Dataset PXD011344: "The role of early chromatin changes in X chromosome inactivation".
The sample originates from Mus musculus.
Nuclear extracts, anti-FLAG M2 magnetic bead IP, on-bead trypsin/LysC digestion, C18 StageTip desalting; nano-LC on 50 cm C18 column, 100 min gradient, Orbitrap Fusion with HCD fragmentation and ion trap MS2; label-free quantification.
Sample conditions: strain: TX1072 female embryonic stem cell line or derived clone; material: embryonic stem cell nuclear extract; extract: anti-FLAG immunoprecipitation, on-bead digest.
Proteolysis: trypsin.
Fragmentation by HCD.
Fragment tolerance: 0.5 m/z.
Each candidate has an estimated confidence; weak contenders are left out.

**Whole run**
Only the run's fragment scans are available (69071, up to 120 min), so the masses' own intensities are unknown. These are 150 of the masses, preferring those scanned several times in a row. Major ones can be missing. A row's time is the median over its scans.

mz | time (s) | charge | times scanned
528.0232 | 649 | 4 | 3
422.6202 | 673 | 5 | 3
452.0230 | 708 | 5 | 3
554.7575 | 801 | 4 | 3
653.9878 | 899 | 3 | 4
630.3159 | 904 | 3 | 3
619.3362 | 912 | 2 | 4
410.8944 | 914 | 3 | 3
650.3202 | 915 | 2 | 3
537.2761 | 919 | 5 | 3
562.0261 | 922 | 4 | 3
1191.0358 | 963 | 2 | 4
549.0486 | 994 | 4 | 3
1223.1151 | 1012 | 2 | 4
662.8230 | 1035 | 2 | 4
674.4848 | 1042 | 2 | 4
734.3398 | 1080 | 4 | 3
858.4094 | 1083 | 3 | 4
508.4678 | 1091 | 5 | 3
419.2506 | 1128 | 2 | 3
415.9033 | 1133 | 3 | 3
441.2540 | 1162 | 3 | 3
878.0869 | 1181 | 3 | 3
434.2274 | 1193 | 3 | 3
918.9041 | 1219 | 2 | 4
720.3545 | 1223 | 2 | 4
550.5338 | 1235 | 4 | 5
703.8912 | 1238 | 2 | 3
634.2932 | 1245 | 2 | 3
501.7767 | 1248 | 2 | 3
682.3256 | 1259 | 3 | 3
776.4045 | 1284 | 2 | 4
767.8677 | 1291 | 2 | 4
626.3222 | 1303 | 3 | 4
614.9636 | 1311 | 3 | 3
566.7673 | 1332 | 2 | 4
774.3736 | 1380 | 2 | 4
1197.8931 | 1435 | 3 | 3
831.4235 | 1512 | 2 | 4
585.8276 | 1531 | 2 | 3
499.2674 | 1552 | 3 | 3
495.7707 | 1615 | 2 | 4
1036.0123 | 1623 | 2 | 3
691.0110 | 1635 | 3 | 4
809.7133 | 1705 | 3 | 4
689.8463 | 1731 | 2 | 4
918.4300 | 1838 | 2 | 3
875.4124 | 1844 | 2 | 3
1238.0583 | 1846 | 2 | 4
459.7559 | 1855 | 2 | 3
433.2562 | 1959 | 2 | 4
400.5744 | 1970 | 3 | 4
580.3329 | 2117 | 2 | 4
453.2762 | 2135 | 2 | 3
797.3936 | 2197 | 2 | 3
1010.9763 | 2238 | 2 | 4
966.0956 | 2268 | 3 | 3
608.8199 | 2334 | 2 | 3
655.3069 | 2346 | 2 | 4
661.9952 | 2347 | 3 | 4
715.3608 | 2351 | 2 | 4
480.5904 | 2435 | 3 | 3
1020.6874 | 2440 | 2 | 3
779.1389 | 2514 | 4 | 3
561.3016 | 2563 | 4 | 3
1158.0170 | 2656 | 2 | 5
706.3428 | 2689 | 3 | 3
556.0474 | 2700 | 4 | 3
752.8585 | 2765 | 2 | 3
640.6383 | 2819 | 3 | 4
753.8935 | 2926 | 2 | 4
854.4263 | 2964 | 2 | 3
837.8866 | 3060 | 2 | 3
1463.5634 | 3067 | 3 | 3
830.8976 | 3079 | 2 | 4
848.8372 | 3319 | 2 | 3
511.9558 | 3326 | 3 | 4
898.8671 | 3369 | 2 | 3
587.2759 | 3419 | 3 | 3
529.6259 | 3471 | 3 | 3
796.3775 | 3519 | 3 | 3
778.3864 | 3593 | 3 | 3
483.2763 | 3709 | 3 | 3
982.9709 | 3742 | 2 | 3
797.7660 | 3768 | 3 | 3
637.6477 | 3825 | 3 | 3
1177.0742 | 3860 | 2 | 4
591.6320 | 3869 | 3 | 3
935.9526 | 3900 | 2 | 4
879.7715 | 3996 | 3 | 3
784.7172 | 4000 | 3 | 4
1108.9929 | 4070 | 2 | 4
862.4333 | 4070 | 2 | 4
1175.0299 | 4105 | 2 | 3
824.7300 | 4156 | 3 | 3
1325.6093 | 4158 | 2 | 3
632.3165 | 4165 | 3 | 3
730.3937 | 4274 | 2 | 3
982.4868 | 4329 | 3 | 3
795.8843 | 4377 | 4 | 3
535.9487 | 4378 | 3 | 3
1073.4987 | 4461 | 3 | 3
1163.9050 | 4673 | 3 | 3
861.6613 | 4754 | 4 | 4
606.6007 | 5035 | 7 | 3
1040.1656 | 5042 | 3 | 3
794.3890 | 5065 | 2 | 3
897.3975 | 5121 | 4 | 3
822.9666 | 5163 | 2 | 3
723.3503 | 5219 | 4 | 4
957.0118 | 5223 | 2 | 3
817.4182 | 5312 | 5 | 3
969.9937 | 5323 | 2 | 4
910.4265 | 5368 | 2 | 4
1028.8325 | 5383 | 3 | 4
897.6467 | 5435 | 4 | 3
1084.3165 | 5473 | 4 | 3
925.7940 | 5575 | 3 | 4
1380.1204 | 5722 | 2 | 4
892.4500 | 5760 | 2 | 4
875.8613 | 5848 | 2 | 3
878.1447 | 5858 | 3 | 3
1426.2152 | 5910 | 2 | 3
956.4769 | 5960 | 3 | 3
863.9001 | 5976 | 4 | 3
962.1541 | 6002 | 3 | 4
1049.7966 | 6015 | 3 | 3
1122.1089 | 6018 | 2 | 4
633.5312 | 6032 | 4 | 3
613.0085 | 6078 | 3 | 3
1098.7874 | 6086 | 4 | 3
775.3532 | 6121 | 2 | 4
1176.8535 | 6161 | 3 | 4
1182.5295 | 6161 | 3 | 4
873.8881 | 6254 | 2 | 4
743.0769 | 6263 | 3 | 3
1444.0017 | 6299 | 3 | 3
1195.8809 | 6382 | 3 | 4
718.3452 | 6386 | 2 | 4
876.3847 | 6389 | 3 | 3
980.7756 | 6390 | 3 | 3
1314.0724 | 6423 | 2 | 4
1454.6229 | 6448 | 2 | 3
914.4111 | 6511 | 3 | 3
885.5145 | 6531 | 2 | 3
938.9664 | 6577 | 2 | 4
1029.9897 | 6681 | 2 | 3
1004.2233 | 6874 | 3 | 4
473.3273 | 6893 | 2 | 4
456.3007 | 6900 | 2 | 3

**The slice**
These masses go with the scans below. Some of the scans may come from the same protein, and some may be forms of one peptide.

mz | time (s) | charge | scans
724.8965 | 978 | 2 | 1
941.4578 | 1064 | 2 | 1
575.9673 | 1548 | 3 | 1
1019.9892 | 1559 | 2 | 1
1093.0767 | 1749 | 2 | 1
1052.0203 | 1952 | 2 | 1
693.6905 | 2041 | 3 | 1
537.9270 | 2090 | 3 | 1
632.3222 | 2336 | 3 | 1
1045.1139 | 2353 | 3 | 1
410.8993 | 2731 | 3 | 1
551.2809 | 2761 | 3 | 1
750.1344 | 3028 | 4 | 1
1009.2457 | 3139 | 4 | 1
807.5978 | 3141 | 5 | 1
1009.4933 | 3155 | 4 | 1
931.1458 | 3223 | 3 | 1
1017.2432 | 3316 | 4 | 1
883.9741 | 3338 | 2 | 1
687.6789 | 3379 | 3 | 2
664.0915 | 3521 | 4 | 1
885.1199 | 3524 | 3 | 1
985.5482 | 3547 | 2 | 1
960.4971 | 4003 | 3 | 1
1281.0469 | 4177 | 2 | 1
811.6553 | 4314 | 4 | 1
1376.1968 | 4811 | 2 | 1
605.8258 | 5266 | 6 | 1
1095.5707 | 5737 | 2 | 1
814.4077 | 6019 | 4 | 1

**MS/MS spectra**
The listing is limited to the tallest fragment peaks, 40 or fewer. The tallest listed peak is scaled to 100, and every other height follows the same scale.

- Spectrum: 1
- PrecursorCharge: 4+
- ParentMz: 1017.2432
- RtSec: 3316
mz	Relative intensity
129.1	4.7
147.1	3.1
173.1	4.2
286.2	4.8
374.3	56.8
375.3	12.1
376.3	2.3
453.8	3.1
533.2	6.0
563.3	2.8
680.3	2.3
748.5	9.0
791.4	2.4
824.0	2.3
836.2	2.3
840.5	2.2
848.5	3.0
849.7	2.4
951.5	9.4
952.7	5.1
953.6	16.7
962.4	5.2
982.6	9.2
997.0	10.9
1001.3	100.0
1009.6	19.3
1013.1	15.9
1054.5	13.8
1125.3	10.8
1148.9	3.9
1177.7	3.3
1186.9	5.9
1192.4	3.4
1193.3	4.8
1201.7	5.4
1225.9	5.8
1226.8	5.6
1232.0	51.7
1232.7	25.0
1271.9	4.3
Peptide matches:
#1 TALFENDKNAAIENDSVKPTRPSSNAIEFPDANC[Dioxidation]AGVK (0.30)
Interpreted peaks: 129.1: y(1)-H2O | 147.1: y(1) | 173.1: b(2) | 374.3: y(4) | 375.3: y(4) iso1 | 453.8: y(9)^2 | 824.0: b(15)^2 | 982.6: y(28)-H2O^3 or y(28)-NH3^3 | 1013.1: precursor-H2O^4 | 1054.5: b(29)^3 | 1125.3: b(31)^3 or y(32)-H2O^3 | 1201.7: y(23)-H2O^2 | 1232.0: b(34)^3

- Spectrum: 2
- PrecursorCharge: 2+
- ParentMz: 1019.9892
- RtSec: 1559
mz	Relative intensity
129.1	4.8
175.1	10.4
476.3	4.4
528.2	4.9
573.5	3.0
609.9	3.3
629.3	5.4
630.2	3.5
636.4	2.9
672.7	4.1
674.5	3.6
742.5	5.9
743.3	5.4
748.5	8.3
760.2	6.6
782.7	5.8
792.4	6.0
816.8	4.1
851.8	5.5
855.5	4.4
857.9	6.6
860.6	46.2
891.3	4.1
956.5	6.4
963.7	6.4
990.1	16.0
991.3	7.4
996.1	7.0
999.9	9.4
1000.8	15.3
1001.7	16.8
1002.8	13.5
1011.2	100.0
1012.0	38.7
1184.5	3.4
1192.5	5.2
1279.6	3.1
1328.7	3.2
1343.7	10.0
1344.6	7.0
Peptide matches:
#1 FGDRNGLSHSLSGFSQSSR (0.99)
Interpreted peaks: 175.1: y(1) | 476.3: b(4) | 528.2: y(10)^2 | 629.3: b(6)-H2O | 636.4: b(12)^2 | 742.5: b(7)-H2O | 760.2: b(7) | 782.7: y(15)^2 | 855.5: y(8) | 860.6: y(16)^2 | 956.5: a(9) | 1011.2: precursor-H2O^2 | 1184.5: b(11) | 1192.5: y(11) | 1279.6: y(12) | 1328.7: b(13)

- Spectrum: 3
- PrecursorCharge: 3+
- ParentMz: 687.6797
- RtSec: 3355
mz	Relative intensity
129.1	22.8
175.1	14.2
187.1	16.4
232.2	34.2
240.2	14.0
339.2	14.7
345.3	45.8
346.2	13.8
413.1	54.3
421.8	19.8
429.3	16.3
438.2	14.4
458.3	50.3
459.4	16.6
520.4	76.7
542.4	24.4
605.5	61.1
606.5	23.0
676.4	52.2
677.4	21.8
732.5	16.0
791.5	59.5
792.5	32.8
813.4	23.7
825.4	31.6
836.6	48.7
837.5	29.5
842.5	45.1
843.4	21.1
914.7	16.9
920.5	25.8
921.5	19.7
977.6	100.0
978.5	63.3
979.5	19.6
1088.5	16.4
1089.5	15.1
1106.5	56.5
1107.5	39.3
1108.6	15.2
Peptide matches:
#1 QKELGNGDIEGEDAFLLGR (0.99)
Interpreted peaks: 129.1: b(2)^2 | 175.1: y(1) | 232.2: y(2) | 240.2: b(2)-NH3 | 345.3: y(3) | 421.8: b(8)^2 | 458.3: y(4) | 459.4: y(4) iso1 | 605.5: y(5) | 606.5: y(5) iso1 | 676.4: y(6) | 677.4: y(6) iso1 | 791.5: y(7) | 792.5: y(7) iso1 | 825.4: b(8)-NH3 | 842.5: b(8) | 843.4: b(8) iso1 | 920.5: y(8) | 977.6: y(9) | 978.5: y(9) iso1 | 1088.5: y(10)-H2O | 1106.5: y(10) | 1107.5: y(10) iso1

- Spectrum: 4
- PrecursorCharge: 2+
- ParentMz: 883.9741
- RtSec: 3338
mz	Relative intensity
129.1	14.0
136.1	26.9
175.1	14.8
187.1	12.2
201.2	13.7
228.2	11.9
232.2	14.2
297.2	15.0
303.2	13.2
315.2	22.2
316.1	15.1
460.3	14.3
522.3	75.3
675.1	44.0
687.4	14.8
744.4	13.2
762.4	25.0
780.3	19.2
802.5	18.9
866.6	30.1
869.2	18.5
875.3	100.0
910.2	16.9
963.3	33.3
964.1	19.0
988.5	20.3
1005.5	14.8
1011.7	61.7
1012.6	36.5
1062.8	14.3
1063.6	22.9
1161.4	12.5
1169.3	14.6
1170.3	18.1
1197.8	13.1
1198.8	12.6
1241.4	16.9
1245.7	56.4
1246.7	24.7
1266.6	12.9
Peptide matches:
#1 YRSDGSLLLGVSSLSGR (0.99)
Interpreted peaks: 175.1: y(1) | 232.2: y(2) | 303.2: b(2)-NH3 | 522.3: b(4) | 687.4: y(7)-H2O | 744.4: y(8)-H2O | 762.4: y(8) | 802.5: y(16)^2 | 875.3: precursor-H2O^2 | 988.5: y(10) | 1005.5: b(9) | 1245.7: y(13) | 1246.7: y(13) iso1

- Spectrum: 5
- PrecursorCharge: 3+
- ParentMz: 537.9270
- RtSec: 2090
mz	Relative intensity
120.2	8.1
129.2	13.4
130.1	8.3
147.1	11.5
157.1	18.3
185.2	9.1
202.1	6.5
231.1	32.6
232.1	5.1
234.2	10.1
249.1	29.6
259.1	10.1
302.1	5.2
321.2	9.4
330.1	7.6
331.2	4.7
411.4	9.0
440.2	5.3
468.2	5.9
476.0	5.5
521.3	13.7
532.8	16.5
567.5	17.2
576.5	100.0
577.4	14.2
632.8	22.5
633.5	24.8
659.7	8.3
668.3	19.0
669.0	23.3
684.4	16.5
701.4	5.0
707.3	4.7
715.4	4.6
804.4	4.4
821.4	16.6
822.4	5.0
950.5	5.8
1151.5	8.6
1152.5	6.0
Peptide matches:
#1 EFALSNEHYSLSSK (0.99)
Interpreted peaks: 120.2: Imm-F | 129.2: y(1)-H2O | 147.1: y(1) | 231.1: b(4)^2 | 234.2: y(2) | 249.1: a(2) | 259.1: b(2)-H2O | 321.2: y(3) | 330.1: b(3)-H2O | 411.4: y(7)^2 | 476.0: y(8)^2 | 521.3: y(5) | 532.8: y(9)^2 | 576.5: y(10)^2 | 632.8: y(11)^2 | 668.3: y(12)^2 | 684.4: y(6) | 804.4: y(7)-NH3 | 821.4: y(7) | 822.4: y(7) iso1 | 950.5: y(8) | 1151.5: y(10) | 1152.5: y(10) iso1

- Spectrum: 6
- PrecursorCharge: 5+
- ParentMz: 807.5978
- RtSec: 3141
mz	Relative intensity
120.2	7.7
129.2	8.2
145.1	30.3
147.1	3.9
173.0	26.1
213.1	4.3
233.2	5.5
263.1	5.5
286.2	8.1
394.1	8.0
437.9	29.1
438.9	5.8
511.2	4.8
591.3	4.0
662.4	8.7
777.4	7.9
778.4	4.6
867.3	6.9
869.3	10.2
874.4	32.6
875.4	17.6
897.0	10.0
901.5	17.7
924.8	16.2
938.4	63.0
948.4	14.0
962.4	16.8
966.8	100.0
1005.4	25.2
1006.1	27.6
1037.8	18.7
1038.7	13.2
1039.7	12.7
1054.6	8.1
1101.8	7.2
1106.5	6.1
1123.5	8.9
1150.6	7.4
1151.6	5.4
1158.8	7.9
Peptide matches:
#1 TALFENDKNAAIENDSVKPTRPSSNAIEFPDANCAGVK (0.90)
Interpreted peaks: 120.2: Imm-F | 129.2: y(1)-H2O | 145.1: a(2) | 147.1: y(1) | 173.0: b(2) | 286.2: b(3) | 437.9: y(9)^2 | 511.2: y(10)^2 | 591.3: y(6) | 662.4: y(7) | 777.4: y(8) | 778.4: y(8) iso1 | 874.4: y(9) | 875.4: y(9) iso1 | 901.5: b(8)-H2O | 924.8: b(26)^3 | 938.4: y(18)^2 | 962.4: b(27)^3 | 1037.8: y(20)^2 | 1054.6: b(29)^3 | 1101.8: y(21)^2 | 1150.6: y(11) | 1151.6: y(11) iso1

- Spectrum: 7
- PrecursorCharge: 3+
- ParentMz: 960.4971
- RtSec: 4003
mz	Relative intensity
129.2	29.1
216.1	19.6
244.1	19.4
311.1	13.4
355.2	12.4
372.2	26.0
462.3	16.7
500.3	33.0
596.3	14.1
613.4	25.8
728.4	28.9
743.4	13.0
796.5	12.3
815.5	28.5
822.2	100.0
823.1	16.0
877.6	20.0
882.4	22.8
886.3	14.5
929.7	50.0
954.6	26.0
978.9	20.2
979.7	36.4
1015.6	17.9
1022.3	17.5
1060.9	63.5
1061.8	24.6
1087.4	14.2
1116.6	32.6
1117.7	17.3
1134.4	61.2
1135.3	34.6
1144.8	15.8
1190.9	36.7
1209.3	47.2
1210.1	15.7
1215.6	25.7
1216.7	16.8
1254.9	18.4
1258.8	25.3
Peptide matches:
#1 NEQQLFYVSQPGSSVVTSLSPGEAVKK (0.99)
Interpreted peaks: 129.2: y(1)-H2O | 216.1: a(2) | 244.1: b(2) | 355.2: b(3)-NH3 | 372.2: b(3) | 500.3: b(4) | 596.3: b(5)-NH3 | 613.4: b(5) or y(6)-H2O | 728.4: y(7) | 743.4: b(6)-NH3 | 815.5: y(8) | 822.2: y(17)^2 | 882.4: b(16)^2 | 886.3: y(18)^2 | 929.7: y(19)^2 | 954.6: precursor-H2O^3 | 978.9: y(20)^2 | 1015.6: y(10) | 1060.9: y(21)^2 | 1116.6: y(11) | 1117.7: y(11) iso1 | 1134.4: y(22)^2 | 1144.8: b(22)-H2O^2 | 1190.9: y(23)^2 | 1209.3: b(23)-H2O^2 | 1215.6: y(12) | 1216.7: y(12) iso1 | 1254.9: y(24)^2

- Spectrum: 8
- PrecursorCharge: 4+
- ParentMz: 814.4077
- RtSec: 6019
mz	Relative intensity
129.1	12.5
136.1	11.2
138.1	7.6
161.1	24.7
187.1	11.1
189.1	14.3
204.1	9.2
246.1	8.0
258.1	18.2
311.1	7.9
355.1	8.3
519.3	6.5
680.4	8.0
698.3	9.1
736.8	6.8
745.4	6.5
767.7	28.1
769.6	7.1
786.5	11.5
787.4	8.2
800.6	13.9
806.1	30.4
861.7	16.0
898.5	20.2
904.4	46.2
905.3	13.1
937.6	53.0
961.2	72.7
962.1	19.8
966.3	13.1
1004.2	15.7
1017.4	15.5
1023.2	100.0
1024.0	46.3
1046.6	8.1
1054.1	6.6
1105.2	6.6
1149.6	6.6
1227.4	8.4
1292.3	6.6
Peptide matches:
#1 GMGEAVQEFVDKEEKDAIEELVKYQLEK (0.90)
Interpreted peaks: 129.1: y(1)-H2O | 136.1: Imm-Y | 161.1: a(2) | 189.1: b(2) | 246.1: b(3) | 258.1: y(2)-H2O | 680.4: y(5) | 698.3: y(17)^3 | 736.8: y(18)^3 | 769.6: y(19)^3 | 861.7: y(21)^3 | 898.5: y(22)-H2O^3 or y(22)-NH3^3 | 904.4: y(22)^3 | 937.6: y(23)^3 | 961.2: y(24)^3 | 1004.2: y(25)^3 | 1023.2: y(26)^3 | 1046.6: y(17)^2 | 1149.6: y(9) | 1227.4: y(20)^2

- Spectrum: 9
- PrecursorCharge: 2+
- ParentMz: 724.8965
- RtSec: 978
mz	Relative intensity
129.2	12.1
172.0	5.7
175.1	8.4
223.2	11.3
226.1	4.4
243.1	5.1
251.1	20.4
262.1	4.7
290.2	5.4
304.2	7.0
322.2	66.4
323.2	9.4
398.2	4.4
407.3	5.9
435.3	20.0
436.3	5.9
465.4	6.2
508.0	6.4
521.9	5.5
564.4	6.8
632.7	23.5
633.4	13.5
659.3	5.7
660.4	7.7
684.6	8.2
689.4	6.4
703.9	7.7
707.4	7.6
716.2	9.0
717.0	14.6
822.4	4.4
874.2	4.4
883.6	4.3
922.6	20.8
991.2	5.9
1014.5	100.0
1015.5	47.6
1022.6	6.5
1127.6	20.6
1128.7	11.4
Peptide matches:
#1 AIHLPEQLKEDR (0.99)
Interpreted peaks: 175.1: y(1) | 290.2: y(2) | 304.2: b(3)-H2O | 322.2: b(3) | 407.3: a(4) | 435.3: b(4) | 436.3: b(4) iso1 | 508.0: y(8)^2 | 564.4: y(9)^2 | 632.7: y(10)^2 | 660.4: y(5) | 689.4: y(11)^2 | 716.2: precursor-H2O^2 | 1014.5: y(8) | 1015.5: y(8) iso1 | 1127.6: y(9) | 1128.7: y(9) iso1

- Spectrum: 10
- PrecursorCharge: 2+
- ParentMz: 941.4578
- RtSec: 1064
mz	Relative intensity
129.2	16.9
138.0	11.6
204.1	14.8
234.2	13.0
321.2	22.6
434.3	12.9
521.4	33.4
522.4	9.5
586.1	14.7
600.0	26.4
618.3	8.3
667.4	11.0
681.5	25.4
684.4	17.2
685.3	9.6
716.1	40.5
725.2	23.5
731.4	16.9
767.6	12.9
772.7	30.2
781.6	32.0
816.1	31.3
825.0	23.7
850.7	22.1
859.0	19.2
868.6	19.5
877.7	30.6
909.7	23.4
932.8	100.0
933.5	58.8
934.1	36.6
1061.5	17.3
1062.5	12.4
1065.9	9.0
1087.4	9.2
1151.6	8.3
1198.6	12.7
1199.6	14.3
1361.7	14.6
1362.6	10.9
Against scan 5, the neutral mass is about 270.14 Da heavier. The peaks in common include scan 5's y(2), y(3), y(5), y(6) and y(10).
Peptide matches:
#1 NREFALSNEHYSLSSK (0.99)
Interpreted peaks: 129.2: y(1)-H2O | 234.2: y(2) | 321.2: y(3) | 434.3: y(4) | 521.4: y(5) | 522.4: y(5) iso1 | 600.0: b(10)^2 | 618.3: b(5) | 667.4: y(6)-NH3 | 681.5: b(11)^2 | 684.4: y(6) | 685.3: y(6) iso1 | 716.1: b(12)-H2O^2 | 725.2: b(12)^2 | 731.4: b(6) | 781.6: b(13)^2 | 816.1: b(14)-H2O^2 | 825.0: b(14)^2 | 868.6: b(15)^2 | 932.8: precursor-H2O^2 | 1061.5: b(9) | 1062.5: b(9) iso1 | 1151.6: y(10) | 1198.6: b(10) | 1361.7: b(11) | 1362.6: b(11) iso1

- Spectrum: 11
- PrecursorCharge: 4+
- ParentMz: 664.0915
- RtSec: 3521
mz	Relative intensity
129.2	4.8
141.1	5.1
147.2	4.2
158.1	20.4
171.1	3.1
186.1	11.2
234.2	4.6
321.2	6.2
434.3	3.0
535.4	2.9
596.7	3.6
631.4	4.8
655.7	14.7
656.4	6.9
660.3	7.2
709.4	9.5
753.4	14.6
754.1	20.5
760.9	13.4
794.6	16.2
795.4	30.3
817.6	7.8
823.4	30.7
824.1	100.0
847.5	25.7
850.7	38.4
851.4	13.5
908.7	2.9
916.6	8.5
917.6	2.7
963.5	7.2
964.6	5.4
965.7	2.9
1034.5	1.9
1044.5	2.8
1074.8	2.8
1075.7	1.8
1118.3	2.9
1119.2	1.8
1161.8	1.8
Peptide matches:
#1 NASTFLERNDLRIEDGISSTLSSK (0.99)
Interpreted peaks: 129.2: y(1)-H2O | 147.2: y(1) | 158.1: a(2) | 186.1: b(2) | 234.2: y(2) | 321.2: y(3) | 434.3: y(4) | 535.4: y(5) | 709.4: y(7) | 753.4: y(14)^2 | 760.9: y(20)^3 | 794.6: y(21)^3 | 823.4: y(22)^3 | 847.5: y(23)^3 | 916.6: b(16)^2

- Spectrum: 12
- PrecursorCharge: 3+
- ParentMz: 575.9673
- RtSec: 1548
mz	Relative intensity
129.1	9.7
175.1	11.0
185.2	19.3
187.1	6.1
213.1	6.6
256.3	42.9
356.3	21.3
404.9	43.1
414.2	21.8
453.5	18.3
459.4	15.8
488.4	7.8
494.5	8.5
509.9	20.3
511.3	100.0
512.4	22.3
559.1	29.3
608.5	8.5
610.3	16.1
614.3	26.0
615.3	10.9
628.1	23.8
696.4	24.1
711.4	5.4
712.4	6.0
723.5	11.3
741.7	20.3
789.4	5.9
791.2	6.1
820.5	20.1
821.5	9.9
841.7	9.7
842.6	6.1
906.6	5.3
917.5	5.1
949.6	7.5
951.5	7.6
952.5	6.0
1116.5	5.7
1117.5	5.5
Peptide matches:
#1 MRKDT[Phospho]PPPLVPPAAR (0.80)
Interpreted peaks: 175.1: y(1) | 256.3: y(5)^2 | 356.3: b(6)-H3PO4^2 | 404.9: b(7)-H3PO4^2 | 414.2: y(4) | 453.5: b(8)-H3PO4^2 or b(7)^2 | 459.4: y(9)^2 | 494.5: b(13)^3 | 509.9: b(9)-H3PO4^2 | 511.3: y(5) | 512.4: y(5) iso1 | 559.1: b(9)^2 or b(10)-H3PO4^2 | 608.5: b(10)^2 | 610.3: y(6) | 614.3: b(5)-H3PO4 | 615.3: b(5)-H3PO4 iso1 | 696.4: b(12)-H2O^2 | 711.4: b(6)-H3PO4 | 712.4: b(5) | 723.5: y(7) | 791.2: b(6)-H2O | 820.5: y(8) | 821.5: y(8) iso1 | 906.6: b(7) | 917.5: y(9) | 1116.5: b(9)

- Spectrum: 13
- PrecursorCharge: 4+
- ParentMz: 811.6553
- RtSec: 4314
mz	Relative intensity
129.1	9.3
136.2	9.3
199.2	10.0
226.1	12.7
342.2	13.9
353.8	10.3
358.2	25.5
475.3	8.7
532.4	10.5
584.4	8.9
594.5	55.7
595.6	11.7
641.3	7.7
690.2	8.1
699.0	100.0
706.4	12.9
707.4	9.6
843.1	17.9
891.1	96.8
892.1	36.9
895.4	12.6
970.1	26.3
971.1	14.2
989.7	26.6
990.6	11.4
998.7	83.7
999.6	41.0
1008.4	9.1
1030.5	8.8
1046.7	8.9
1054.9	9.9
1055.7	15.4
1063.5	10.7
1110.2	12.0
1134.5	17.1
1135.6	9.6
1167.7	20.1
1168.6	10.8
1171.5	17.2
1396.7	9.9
Peptide matches:
#1 FGQAATMEGIGAIGGTPPAFN[Deamidated]RPAPGAEFAPNK (0.30)
#2 FGQAATMEGIGAIGGTPPAFNRPAPGAEFAPN[Deamidated]K (0.25)
#3 FGQAATMEGIGAIGGTPPAFNRPAPGAEFAPNK selected as M+1 (0.05)
Interpreted peaks, taking the likeliest candidate: 129.1: y(1)-H2O | 358.2: y(3) | 475.3: b(5) | 532.4: b(11)^2 | 594.5: y(17)^3 | 641.3: y(19)-H2O^3 | 690.2: b(7)-NH3 | 843.1: y(16)^2 | 891.1: y(17)^2 | 998.7: y(20)^2 | 1055.7: y(21)^2 | 1063.5: b(11) | 1134.5: b(12) | 1135.6: b(12) iso1

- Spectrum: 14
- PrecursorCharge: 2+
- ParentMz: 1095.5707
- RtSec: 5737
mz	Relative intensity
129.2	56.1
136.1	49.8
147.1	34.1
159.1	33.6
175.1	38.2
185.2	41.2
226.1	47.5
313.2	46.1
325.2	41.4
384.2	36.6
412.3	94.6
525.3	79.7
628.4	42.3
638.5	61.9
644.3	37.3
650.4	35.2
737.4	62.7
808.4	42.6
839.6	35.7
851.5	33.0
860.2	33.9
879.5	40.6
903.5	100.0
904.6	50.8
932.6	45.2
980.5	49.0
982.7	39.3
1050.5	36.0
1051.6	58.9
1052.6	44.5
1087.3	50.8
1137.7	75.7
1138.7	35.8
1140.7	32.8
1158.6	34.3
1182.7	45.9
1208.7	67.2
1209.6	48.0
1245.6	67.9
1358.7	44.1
Peptide matches:
#1 SPQVILVNMASFPECTAAAIK (0.99)
Interpreted peaks: 129.2: y(1)-H2O | 147.1: y(1) | 185.2: b(2) | 313.2: b(3) | 384.2: a(4) or y(4)-H2O | 412.3: b(4) | 525.3: b(5) | 638.5: b(6) | 737.4: b(7) | 851.5: b(8) | 903.5: y(9) | 904.6: y(9) iso1 | 982.7: b(9) | 1050.5: y(10) | 1137.7: y(11) | 1138.7: y(11) iso1 | 1140.7: b(11) | 1208.7: y(12) | 1209.6: y(12) iso1

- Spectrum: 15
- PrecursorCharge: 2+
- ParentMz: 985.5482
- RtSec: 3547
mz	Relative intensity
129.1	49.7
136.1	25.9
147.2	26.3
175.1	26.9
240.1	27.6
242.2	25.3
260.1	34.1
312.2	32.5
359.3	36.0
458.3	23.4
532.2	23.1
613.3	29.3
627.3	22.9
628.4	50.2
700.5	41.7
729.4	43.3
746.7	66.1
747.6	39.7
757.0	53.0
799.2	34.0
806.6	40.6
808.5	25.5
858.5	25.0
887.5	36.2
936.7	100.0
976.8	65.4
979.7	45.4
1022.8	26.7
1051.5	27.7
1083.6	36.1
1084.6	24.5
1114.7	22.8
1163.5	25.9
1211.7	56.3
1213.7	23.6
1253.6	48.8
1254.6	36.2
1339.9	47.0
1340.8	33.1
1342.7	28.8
Peptide matches:
#1 GGSGDSAVKQVQIDGLVVLK (0.99)
Interpreted peaks: 129.1: y(1)-H2O | 147.2: y(1) | 242.2: y(2)-H2O | 260.1: y(2) | 359.3: y(3) | 458.3: y(4) | 532.2: b(7) | 613.3: b(8)-H2O | 628.4: y(6) | 700.5: b(15)^2 | 757.0: b(16)^2 | 799.2: y(15)^2 | 806.6: b(17)^2 | 887.5: b(10) | 976.8: precursor-H2O^2 | 1083.6: y(10) | 1084.6: y(10) iso1 | 1114.7: b(12) | 1211.7: y(11) | 1339.9: y(12) | 1340.8: y(12) iso1 | 1342.7: b(14)

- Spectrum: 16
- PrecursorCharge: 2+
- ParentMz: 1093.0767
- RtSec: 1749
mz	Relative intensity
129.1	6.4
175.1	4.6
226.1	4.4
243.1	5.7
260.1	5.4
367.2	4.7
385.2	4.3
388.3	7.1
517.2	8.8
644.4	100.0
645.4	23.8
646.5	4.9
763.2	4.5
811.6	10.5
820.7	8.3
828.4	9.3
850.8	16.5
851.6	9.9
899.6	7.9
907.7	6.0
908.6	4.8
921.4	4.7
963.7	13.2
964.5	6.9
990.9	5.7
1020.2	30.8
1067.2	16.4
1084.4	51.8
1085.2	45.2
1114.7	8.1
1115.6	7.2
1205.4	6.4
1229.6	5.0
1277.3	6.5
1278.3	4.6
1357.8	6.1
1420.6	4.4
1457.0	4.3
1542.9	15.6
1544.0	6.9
Peptide matches:
#1 NQEDNKVKDLNQEIEKLK (0.99)
Interpreted peaks: 129.1: y(1)-H2O | 226.1: b(2)-NH3 | 260.1: y(2) | 388.3: y(3) | 517.2: y(4) | 828.4: b(7) | 907.7: y(15)^2 | 963.7: b(16)^2 or y(16)-NH3^2 | 1020.2: b(17)^2 | 1084.4: precursor-H2O^2 | 1114.7: y(9) | 1115.6: y(9) iso1 | 1229.6: y(10) | 1357.8: y(11) | 1457.0: y(12)

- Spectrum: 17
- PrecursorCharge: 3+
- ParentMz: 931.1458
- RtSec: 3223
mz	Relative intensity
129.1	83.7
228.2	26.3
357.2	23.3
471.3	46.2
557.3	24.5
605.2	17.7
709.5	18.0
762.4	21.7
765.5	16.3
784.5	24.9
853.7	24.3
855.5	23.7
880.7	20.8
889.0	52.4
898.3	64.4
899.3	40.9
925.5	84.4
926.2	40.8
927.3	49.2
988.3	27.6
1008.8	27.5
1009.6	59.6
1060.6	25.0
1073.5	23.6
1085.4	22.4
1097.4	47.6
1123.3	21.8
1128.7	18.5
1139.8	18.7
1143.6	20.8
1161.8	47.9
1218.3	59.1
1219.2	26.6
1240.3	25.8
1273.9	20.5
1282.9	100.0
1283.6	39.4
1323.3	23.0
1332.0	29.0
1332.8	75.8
Peptide matches:
#1 VKELESSEDRLDKTEQSLVSELEK (0.90)
Interpreted peaks: 129.1: y(1)-H2O | 228.2: b(2) | 357.2: b(3) | 605.2: y(5) | 765.5: b(13)^2 | 855.5: y(22)^3 | 880.7: b(15)^2 | 898.3: y(23)^3 | 925.5: precursor-H2O^3 | 988.3: b(17)^2 | 1097.4: y(19)^2 | 1128.7: b(20)-H2O^2 | 1143.6: y(10)-H2O | 1161.8: y(20)^2 or y(10) | 1218.3: y(21)^2 | 1273.9: y(22)-H2O^2 | 1282.9: y(22)^2 | 1323.3: b(23)^2

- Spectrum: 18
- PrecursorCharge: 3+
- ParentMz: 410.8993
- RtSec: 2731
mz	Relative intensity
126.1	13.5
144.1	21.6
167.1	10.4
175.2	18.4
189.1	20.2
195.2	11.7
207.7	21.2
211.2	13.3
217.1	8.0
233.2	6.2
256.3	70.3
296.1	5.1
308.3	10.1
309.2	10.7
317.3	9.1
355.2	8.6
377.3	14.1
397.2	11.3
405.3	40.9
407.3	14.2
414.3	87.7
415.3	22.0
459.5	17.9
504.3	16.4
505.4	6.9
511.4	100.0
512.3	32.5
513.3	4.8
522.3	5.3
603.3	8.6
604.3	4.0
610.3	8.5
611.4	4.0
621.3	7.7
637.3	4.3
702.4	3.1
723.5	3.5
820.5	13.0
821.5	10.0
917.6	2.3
Peptide matches:
#1 DTPPPLVPPAAR (0.99)
Interpreted peaks: 175.2: y(1) | 189.1: a(2) | 207.7: y(4)^2 | 217.1: b(2) | 256.3: y(5)^2 | 296.1: b(3)-H2O | 317.3: y(3) | 397.2: y(4)-NH3 | 405.3: precursor-H2O^3 | 414.3: y(4) | 415.3: y(4) iso1 | 459.5: y(9)^2 | 511.4: y(5) | 512.3: y(5) iso1 | 610.3: y(6) | 611.4: y(6) iso1 | 621.3: b(6) | 702.4: b(7)-H2O | 723.5: y(7) | 820.5: y(8) | 917.6: y(9)

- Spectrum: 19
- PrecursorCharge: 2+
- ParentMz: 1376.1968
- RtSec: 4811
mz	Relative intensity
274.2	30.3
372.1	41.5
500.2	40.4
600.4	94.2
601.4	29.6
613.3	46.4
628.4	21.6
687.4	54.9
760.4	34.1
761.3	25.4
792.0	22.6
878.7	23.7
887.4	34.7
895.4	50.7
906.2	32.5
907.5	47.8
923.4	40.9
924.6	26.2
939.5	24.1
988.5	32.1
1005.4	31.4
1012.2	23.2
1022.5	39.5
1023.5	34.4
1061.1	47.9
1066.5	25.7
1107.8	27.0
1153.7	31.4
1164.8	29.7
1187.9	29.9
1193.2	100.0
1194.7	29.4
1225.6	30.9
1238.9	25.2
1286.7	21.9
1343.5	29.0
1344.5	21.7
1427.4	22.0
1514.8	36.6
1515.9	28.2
Against scan 7, this peptide measures about 128.09 Da lighter. Shared peaks include that scan's b(3) and b(4). Shifted by that mass: that scan's y(7) to 600.4 (y(6) here), y(8) to 687.4 (y(7) here), y(10) to 887.4 (y(9) here), y(11) to 988.5 (y(10) here).
Peptide matches:
#1 NEQQLFYVSQPGSSVVTSLSPGEAVK (0.90)
Interpreted peaks: 372.1: b(3) | 500.2: b(4) | 600.4: y(6) | 601.4: y(6) iso1 | 613.3: b(5) | 628.4: y(13)-H2O^2 | 687.4: y(7) | 760.4: b(6) | 887.4: y(9) | 923.4: b(7) | 924.6: b(7) iso1 | 988.5: y(10) | 1005.4: b(8)-NH3 | 1022.5: b(8) | 1514.8: y(16) | 1515.9: y(16) iso1

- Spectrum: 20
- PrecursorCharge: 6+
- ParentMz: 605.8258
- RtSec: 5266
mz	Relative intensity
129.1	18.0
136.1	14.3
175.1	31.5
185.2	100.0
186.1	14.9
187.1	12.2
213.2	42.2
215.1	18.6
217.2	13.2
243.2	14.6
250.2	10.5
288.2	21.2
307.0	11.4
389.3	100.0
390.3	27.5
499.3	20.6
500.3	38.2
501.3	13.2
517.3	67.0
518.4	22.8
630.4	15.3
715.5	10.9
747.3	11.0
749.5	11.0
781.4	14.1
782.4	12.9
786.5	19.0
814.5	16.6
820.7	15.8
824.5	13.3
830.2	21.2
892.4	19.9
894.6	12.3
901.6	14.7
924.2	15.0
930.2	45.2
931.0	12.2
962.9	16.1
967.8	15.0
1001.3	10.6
Peptide matches: no peptide assigned

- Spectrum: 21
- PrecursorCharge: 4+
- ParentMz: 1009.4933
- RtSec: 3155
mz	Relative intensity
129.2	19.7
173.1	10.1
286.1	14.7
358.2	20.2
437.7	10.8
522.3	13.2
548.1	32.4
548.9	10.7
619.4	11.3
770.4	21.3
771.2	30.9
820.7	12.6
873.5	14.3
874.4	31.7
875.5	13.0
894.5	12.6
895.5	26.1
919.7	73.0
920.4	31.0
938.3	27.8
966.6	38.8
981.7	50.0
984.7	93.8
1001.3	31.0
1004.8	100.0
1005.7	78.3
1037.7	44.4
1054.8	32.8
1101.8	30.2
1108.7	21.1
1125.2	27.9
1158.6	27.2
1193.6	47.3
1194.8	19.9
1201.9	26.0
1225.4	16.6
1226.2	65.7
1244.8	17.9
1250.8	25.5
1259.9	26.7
Peptide matches:
#1 TALFEN[Deamidated]DKNAAIENDSVKPTRPSSNAIEFPDANCAGVK (0.25)
#2 TALFENDKN[Deamidated]AAIENDSVKPTRPSSNAIEFPDANCAGVK (0.20)
#3 TALFENDKNAAIEN[Deamidated]DSVKPTRPSSNAIEFPDANCAGVK (0.20)
#4 TALFENDKNAAIENDSVKPTRPSSNAIEFPDANCAGVK selected as M+1 (0.15)
Interpreted peaks, taking the likeliest candidate: 129.2: y(1)-H2O | 173.1: b(2) | 286.1: b(3) | 437.7: y(9)^2 | 873.5: y(25)^3 | 874.4: y(9) | 875.5: y(9) iso1 | 920.4: b(8) | 938.3: y(18)^2 | 981.7: b(18)^2 | 1001.3: y(29)^3 | 1037.7: y(20)^2 | 1054.8: b(29)^3 | 1101.8: y(21)^2 | 1125.2: b(31)^3 | 1158.6: b(21)^2 or b(11)-H2O | 1201.9: y(34)^3 | 1250.8: b(23)^2 or y(35)^3

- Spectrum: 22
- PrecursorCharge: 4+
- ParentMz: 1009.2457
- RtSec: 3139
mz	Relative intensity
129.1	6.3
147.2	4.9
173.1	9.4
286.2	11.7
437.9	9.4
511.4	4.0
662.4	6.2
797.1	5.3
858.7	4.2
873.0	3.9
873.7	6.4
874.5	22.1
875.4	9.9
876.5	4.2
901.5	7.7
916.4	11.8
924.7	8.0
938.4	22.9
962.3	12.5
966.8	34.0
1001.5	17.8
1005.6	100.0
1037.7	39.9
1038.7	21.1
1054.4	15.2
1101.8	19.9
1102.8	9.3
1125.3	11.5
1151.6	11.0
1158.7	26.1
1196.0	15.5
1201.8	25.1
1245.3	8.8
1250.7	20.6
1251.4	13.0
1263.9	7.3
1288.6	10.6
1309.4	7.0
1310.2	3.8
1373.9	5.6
Same neutral mass as scan 6, at another charge and at about the same time. Shared peaks include scan 6's y(1), y(7), y(9), y(9)^2, y(10)^2, y(18)^2, y(20)^2 and y(21)^2.
Peptide matches:
#1 TALFENDKNAAIENDSVKPTRPSSNAIEFPDANCAGVK (0.90)
Interpreted peaks: 129.1: y(1)-H2O | 147.2: y(1) | 173.1: b(2) | 286.2: b(3) | 437.9: y(9)^2 | 511.4: y(10)^2 | 662.4: y(7) | 797.1: y(23)^3 | 874.5: y(9) | 875.4: y(9) iso1 | 901.5: b(8)-H2O | 916.4: y(26)^3 | 924.7: b(26)^3 | 938.4: y(18)^2 | 962.3: b(27)^3 | 1001.5: y(29)^3 | 1037.7: y(20)^2 | 1054.4: b(29)^3 | 1101.8: y(21)^2 | 1125.3: b(31)^3 | 1288.6: b(12) | 1309.4: y(25)^2 | 1373.9: y(26)^2

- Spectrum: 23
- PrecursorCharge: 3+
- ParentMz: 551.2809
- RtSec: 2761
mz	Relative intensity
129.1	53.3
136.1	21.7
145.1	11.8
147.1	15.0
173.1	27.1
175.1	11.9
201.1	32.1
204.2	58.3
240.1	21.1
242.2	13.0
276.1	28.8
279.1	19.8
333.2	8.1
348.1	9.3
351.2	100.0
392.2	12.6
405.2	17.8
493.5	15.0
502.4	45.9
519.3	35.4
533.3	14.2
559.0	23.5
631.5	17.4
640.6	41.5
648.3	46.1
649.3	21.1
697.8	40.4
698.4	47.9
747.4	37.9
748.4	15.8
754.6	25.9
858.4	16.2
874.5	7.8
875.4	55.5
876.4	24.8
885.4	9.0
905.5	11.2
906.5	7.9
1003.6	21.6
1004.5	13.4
Peptide matches:
#1 GSLDYLKQVENETR (0.99)
Interpreted peaks: 136.1: Imm-Y | 145.1: b(2) | 175.1: y(1) | 240.1: b(3)-H2O | 276.1: y(2) | 405.2: y(3) | 502.4: y(8)^2 | 519.3: y(4) | 559.0: y(9)^2 | 631.5: y(10)-H2O^2 or b(6)-H2O | 640.6: y(10)^2 | 648.3: y(5) | 697.8: y(11)^2 | 747.4: y(6) | 748.4: y(6) iso1 | 754.6: y(12)^2 | 858.4: y(7)-NH3 | 875.4: y(7) | 876.4: y(7) iso1 | 905.5: b(8) | 906.5: b(8) iso1 | 1003.6: y(8)

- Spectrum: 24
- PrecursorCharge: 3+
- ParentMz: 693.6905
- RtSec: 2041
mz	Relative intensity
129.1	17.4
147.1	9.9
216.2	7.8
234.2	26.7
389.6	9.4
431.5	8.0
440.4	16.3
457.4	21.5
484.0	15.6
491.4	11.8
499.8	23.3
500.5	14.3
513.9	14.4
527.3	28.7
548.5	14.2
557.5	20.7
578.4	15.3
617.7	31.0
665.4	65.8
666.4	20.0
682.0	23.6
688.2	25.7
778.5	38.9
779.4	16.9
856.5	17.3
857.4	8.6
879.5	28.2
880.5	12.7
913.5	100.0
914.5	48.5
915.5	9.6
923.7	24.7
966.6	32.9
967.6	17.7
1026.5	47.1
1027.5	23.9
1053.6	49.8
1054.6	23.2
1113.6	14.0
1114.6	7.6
Peptide matches:
#1 NDLRIEDGISSTLSSKESK (0.99)
Interpreted peaks: 129.1: y(1)-H2O | 147.1: y(1) | 216.2: y(2)-H2O | 234.2: y(2) | 389.6: y(11)^3 or y(7)^2 | 440.4: y(8)^2 | 457.4: b(8)^2 | 484.0: y(9)^2 | 491.4: y(4) | 513.9: b(9)^2 | 527.3: y(10)^2 | 548.5: b(10)-H2O^2 | 557.5: b(10)^2 | 578.4: y(5) | 617.7: y(17)^3 | 665.4: y(6) | 666.4: y(6) iso1 | 778.5: y(7) | 779.4: y(7) iso1 | 856.5: b(7) | 857.4: b(7) iso1 | 879.5: y(8) | 880.5: y(8) iso1 | 913.5: b(8) | 914.5: b(8) iso1 | 923.7: b(17)^2 | 966.6: y(9) | 967.6: y(9) iso1 | 1026.5: b(9) | 1027.5: b(9) iso1 | 1053.6: y(10) | 1054.6: y(10) iso1 | 1113.6: b(10) | 1114.6: b(10) iso1

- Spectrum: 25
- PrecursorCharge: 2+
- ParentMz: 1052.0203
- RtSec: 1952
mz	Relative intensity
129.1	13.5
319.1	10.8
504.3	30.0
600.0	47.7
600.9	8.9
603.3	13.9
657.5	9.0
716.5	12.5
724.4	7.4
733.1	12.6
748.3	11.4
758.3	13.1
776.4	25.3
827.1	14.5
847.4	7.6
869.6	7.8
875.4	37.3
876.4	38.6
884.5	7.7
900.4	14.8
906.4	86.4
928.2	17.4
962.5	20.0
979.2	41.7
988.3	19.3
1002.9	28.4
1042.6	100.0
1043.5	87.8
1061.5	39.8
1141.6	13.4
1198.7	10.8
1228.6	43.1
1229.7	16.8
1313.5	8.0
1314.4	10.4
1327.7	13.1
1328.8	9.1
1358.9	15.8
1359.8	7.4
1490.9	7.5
Peptide matches:
#1 TFSDSTHVSVPNDIVGKGDK (0.99)
Interpreted peaks: 129.1: y(1)-H2O | 319.1: y(3) | 504.3: y(5) | 603.3: y(6) | 716.5: y(7) | 733.1: y(14)^2 | 748.3: a(7) | 758.3: b(7)-H2O | 776.4: b(7) | 827.1: y(16)^2 | 847.4: a(8) | 875.4: b(8) | 884.5: y(17)^2 | 928.2: y(18)^2 | 962.5: b(9) | 979.2: b(19)^2 | 1042.6: y(10) | 1061.5: b(10) | 1141.6: y(11) | 1228.6: y(12) | 1229.7: y(12) iso1 | 1327.7: y(13) | 1328.8: y(13) iso1

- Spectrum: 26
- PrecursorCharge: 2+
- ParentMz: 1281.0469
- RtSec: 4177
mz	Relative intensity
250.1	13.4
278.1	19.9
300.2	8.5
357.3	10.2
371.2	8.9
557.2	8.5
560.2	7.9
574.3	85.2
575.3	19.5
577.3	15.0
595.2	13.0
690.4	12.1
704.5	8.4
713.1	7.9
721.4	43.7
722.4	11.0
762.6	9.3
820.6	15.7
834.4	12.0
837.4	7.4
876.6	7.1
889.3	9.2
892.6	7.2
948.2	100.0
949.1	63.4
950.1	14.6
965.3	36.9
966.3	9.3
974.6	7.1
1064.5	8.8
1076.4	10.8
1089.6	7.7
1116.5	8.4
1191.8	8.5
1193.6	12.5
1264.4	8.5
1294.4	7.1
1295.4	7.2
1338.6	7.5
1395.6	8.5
Peptide matches:
#1 NYSETIEVDDSDEDDIFPTNSR (0.90)
Interpreted peaks: 250.1: a(2) | 278.1: b(2) | 557.2: y(5)-NH3 | 574.3: y(5) | 575.3: y(5) iso1 | 577.3: b(5)-H2O | 595.2: b(5) | 690.4: b(6)-H2O | 721.4: y(6) | 722.4: y(6) iso1 | 834.4: y(7) | 837.4: b(7) | 1064.5: y(9) | 1193.6: y(10) | 1395.6: y(12)

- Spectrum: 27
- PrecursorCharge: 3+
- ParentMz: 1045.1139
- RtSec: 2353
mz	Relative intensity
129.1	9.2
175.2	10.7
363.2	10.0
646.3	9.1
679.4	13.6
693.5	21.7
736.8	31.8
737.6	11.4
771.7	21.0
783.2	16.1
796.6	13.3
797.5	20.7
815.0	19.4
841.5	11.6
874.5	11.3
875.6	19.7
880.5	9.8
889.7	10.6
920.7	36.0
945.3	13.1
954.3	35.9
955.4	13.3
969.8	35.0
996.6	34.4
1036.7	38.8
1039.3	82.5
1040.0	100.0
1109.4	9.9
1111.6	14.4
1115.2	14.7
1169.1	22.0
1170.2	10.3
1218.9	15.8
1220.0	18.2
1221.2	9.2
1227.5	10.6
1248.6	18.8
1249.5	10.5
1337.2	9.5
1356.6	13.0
Peptide matches:
#1 DRMGGAITAASCNHSSSMEEGEDSTFVTSR (0.90)
Interpreted peaks: 175.2: y(1) | 363.2: y(3) | 693.5: b(14)^2 or y(6)-NH3 | 736.8: b(15)^2 | 797.5: y(7) | 815.0: b(17)-H2O^2 | 880.5: b(18)-H2O^2 | 889.7: b(18)^2 | 954.3: b(19)^2 | 1039.3: precursor-H2O^3 | 1111.6: b(22)^2 | 1169.1: b(23)^2 | 1227.5: y(11) | 1248.6: b(13) | 1249.5: b(13) iso1 | 1356.6: y(12)

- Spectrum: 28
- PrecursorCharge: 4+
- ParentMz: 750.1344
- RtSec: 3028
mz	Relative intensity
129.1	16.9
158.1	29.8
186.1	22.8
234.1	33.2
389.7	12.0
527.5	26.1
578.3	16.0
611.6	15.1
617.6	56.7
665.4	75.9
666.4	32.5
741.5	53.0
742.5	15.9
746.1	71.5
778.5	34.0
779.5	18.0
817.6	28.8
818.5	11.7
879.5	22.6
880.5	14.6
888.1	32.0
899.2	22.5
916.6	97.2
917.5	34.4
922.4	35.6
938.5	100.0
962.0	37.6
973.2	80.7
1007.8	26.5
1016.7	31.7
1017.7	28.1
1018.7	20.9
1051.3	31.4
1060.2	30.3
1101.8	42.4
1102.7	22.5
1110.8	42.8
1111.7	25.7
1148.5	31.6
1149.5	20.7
Relative to scan 11, the neutral mass is about 344.17 Da heavier. The peaks in common include scan 11's b(2), b(16)^2 and y(2). Shifted by that mass, divided by the ion's charge: scan 11's y(3) to 665.4 (y(6) here), y(4) to 778.5 (y(7) here), y(5) to 879.5 (y(8) here), y(22)^3 to 938.5 (y(25)^3 here), y(23)^3 to 962.0 (y(26)^3 here).
Peptide matches:
#1 NASTFLERNDLRIEDGISSTLSSKESK (0.99)
Interpreted peaks: 129.1: y(1)-H2O | 158.1: a(2) | 186.1: b(2) | 234.1: y(2) | 389.7: y(7)^2 | 527.5: y(10)^2 | 578.3: y(5) | 611.6: b(16)^3 or y(17)-H2O^3 | 617.6: y(17)^3 | 665.4: y(6) | 666.4: y(6) iso1 | 778.5: y(7) | 779.5: y(7) iso1 | 879.5: y(8) | 880.5: y(8) iso1 | 888.1: b(15)^2 | 916.6: b(16)^2 | 922.4: b(25)^3 | 938.5: y(25)^3 | 962.0: y(26)^3 | 973.2: b(17)^2 | 1007.8: b(18)-H2O^2 | 1016.7: b(18)^2 | 1051.3: b(19)-H2O^2 | 1060.2: b(19)^2 | 1101.8: b(20)-H2O^2 | 1110.8: b(20)^2 | 1148.5: b(10) | 1149.5: b(10) iso1

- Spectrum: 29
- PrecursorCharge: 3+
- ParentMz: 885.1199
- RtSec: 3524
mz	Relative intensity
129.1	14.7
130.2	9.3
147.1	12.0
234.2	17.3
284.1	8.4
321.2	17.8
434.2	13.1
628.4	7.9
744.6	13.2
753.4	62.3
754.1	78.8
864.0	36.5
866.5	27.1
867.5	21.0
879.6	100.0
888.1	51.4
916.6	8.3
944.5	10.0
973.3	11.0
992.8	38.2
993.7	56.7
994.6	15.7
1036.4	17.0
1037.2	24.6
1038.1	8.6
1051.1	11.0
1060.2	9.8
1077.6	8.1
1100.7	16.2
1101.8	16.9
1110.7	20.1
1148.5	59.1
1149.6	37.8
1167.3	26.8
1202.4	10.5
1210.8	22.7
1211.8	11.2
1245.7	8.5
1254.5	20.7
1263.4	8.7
The same neutral mass as scan 11, at another charge and at about the same time. Recurring here: scan 11's b(16)^2, y(1), y(2), y(3), y(4) and y(14)^2.
Peptide matches:
#1 NASTFLERNDLRIEDGISSTLSSK (0.90)
Interpreted peaks: 129.1: y(1)-H2O | 147.1: y(1) | 234.2: y(2) | 321.2: y(3) | 434.2: y(4) | 744.6: y(14)-H2O^2 | 753.4: y(14)^2 | 888.1: b(15)^2 | 916.6: b(16)^2 | 973.3: b(17)^2 | 1051.1: b(19)-H2O^2 | 1060.2: b(19)^2 | 1101.8: b(20)-H2O^2 | 1110.7: b(20)^2 | 1148.5: b(10) | 1149.6: b(10) iso1 | 1167.3: b(21)^2 | 1210.8: b(22)^2 | 1254.5: b(23)^2

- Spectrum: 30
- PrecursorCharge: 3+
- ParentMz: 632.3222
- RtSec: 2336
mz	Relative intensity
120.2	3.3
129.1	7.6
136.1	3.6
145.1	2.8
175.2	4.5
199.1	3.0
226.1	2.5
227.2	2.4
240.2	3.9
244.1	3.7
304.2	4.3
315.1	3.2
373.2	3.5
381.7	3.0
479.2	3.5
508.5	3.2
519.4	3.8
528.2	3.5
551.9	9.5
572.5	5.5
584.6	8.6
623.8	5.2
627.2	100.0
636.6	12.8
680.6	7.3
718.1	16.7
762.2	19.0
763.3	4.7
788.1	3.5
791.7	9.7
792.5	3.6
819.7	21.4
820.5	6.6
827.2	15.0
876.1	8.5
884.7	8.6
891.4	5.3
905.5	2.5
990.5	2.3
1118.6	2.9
Against scan 23, this peptide measures about 243.12 Da heavier. Recurring here: scan 23's b(2) and b(8). Shifted by that mass, divided by the ion's charge: that scan's y(2) to 519.4 (y(4) here), y(5) to 891.4 (y(7) here), y(6) to 990.5 (y(8) here), y(7) to 1118.6 (y(9) here), y(8)^2 to 623.8 (y(10)^2 here).
Peptide matches:
#1 GSLDYLKQVENETRDK (0.99)
Interpreted peaks: 129.1: y(1)-H2O | 136.1: Imm-Y | 145.1: b(2) | 240.2: b(3)-H2O | 244.1: y(2)-H2O | 373.2: b(4) | 381.7: y(6)^2 | 519.4: y(4) | 584.6: y(14)^3 | 623.8: y(10)^2 | 762.2: y(12)^2 or y(6) | 819.7: y(13)^2 | 876.1: y(14)^2 | 891.4: y(7) | 905.5: b(8) | 990.5: y(8) | 1118.6: y(9)

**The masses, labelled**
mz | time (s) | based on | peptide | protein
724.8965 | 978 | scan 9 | AIHLPEQLKEDR | Tex10
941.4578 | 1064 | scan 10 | NREFALSNEHYSLSSK | Luzp1
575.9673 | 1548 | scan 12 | MRKDT[Phospho]PPPLVPPAAR (uncertain) | Wdr77, if the peptide is right
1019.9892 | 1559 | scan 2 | FGDRNGLSHSLSGFSQSSR | Nkap
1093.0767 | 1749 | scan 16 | NQEDNKVKDLNQEIEKLK | Luzp1
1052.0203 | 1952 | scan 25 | TFSDSTHVSVPNDIVGKGDK | Luzp1
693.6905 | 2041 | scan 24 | NDLRIEDGISSTLSSKESK | Luzp1
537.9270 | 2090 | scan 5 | EFALSNEHYSLSSK | Luzp1
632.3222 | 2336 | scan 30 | GSLDYLKQVENETRDK | Luzp1
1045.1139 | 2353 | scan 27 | DRMGGAITAASCNHSSSMEEGEDSTFVTSR | Luzp1
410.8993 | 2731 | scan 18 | DTPPPLVPPAAR | Wdr77
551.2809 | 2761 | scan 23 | GSLDYLKQVENETR | Luzp1
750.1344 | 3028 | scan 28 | NASTFLERNDLRIEDGISSTLSSKESK | Luzp1
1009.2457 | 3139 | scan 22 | TALFENDKNAAIENDSVKPTRPSSNAIEFPDANCAGVK | Luzp1
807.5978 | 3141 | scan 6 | TALFENDKNAAIENDSVKPTRPSSNAIEFPDANCAGVK | Luzp1
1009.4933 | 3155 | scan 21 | TALFEN[Deamidated]DKNAAIENDSVKPTRPSSNAIEFPDANCAGVK (only a guess) | Luzp1, if the peptide is right
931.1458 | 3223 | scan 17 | VKELESSEDRLDKTEQSLVSELEK | Luzp1
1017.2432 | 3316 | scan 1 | TALFENDKNAAIENDSVKPTRPSSNAIEFPDANC[Dioxidation]AGVK (only a guess) | Luzp1, if the peptide is right
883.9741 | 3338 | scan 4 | YRSDGSLLLGVSSLSGR | Wdr77
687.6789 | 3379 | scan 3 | QKELGNGDIEGEDAFLLGR | Luzp1
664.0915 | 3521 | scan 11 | NASTFLERNDLRIEDGISSTLSSK | Luzp1
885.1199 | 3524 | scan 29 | NASTFLERNDLRIEDGISSTLSSK | Luzp1
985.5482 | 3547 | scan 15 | GGSGDSAVKQVQIDGLVVLK | Eif3h
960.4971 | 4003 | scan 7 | NEQQLFYVSQPGSSVVTSLSPGEAVKK | Mre11
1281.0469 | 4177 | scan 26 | NYSETIEVDDSDEDDIFPTNSR | Mre11
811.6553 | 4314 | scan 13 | FGQAATMEGIGAIGGTPPAFN[Deamidated]RPAPGAEFAPNK (only a guess) | Nono, if the peptide is right
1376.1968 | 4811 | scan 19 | NEQQLFYVSQPGSSVVTSLSPGEAVK | Mre11
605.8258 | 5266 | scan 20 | unassigned | -
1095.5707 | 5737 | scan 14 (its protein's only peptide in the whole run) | SPQVILVNMASFPECTAAAIK | Mrrf (rests on one peptide)
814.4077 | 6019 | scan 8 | GMGEAVQEFVDKEEKDAIEELVKYQLEK | Mre11

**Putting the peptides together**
- Scans 3, 5, 6, 10, 11, 16, 17, 22, 23, 24, 25, 27, 28, 29 and 30: 13 peptides of Leucine zipper protein 1 (Luzp1, Q8R4U7). These scans cover residues 162-185, 231-257, 260-275, 283-300, 351-369, 405-420, 511-530, 703-740 and 1000-1029 of its 1068 residues. Scans 1 and 21 may belong here too.
- Scans 4 and 18: 2 peptides of Methylosome protein WDR77 (Wdr77, Q99J09). These scans cover residues 4-15 and 36-52 of its 342 residues. Scan 12 may belong here too.
- Scans 7, 8, 19 and 26: 4 peptides of Double-strand break repair protein MRE11 (Mre11, Q61216). These scans cover residues 256-282, 454-481 and 638-659 of its 706 residues.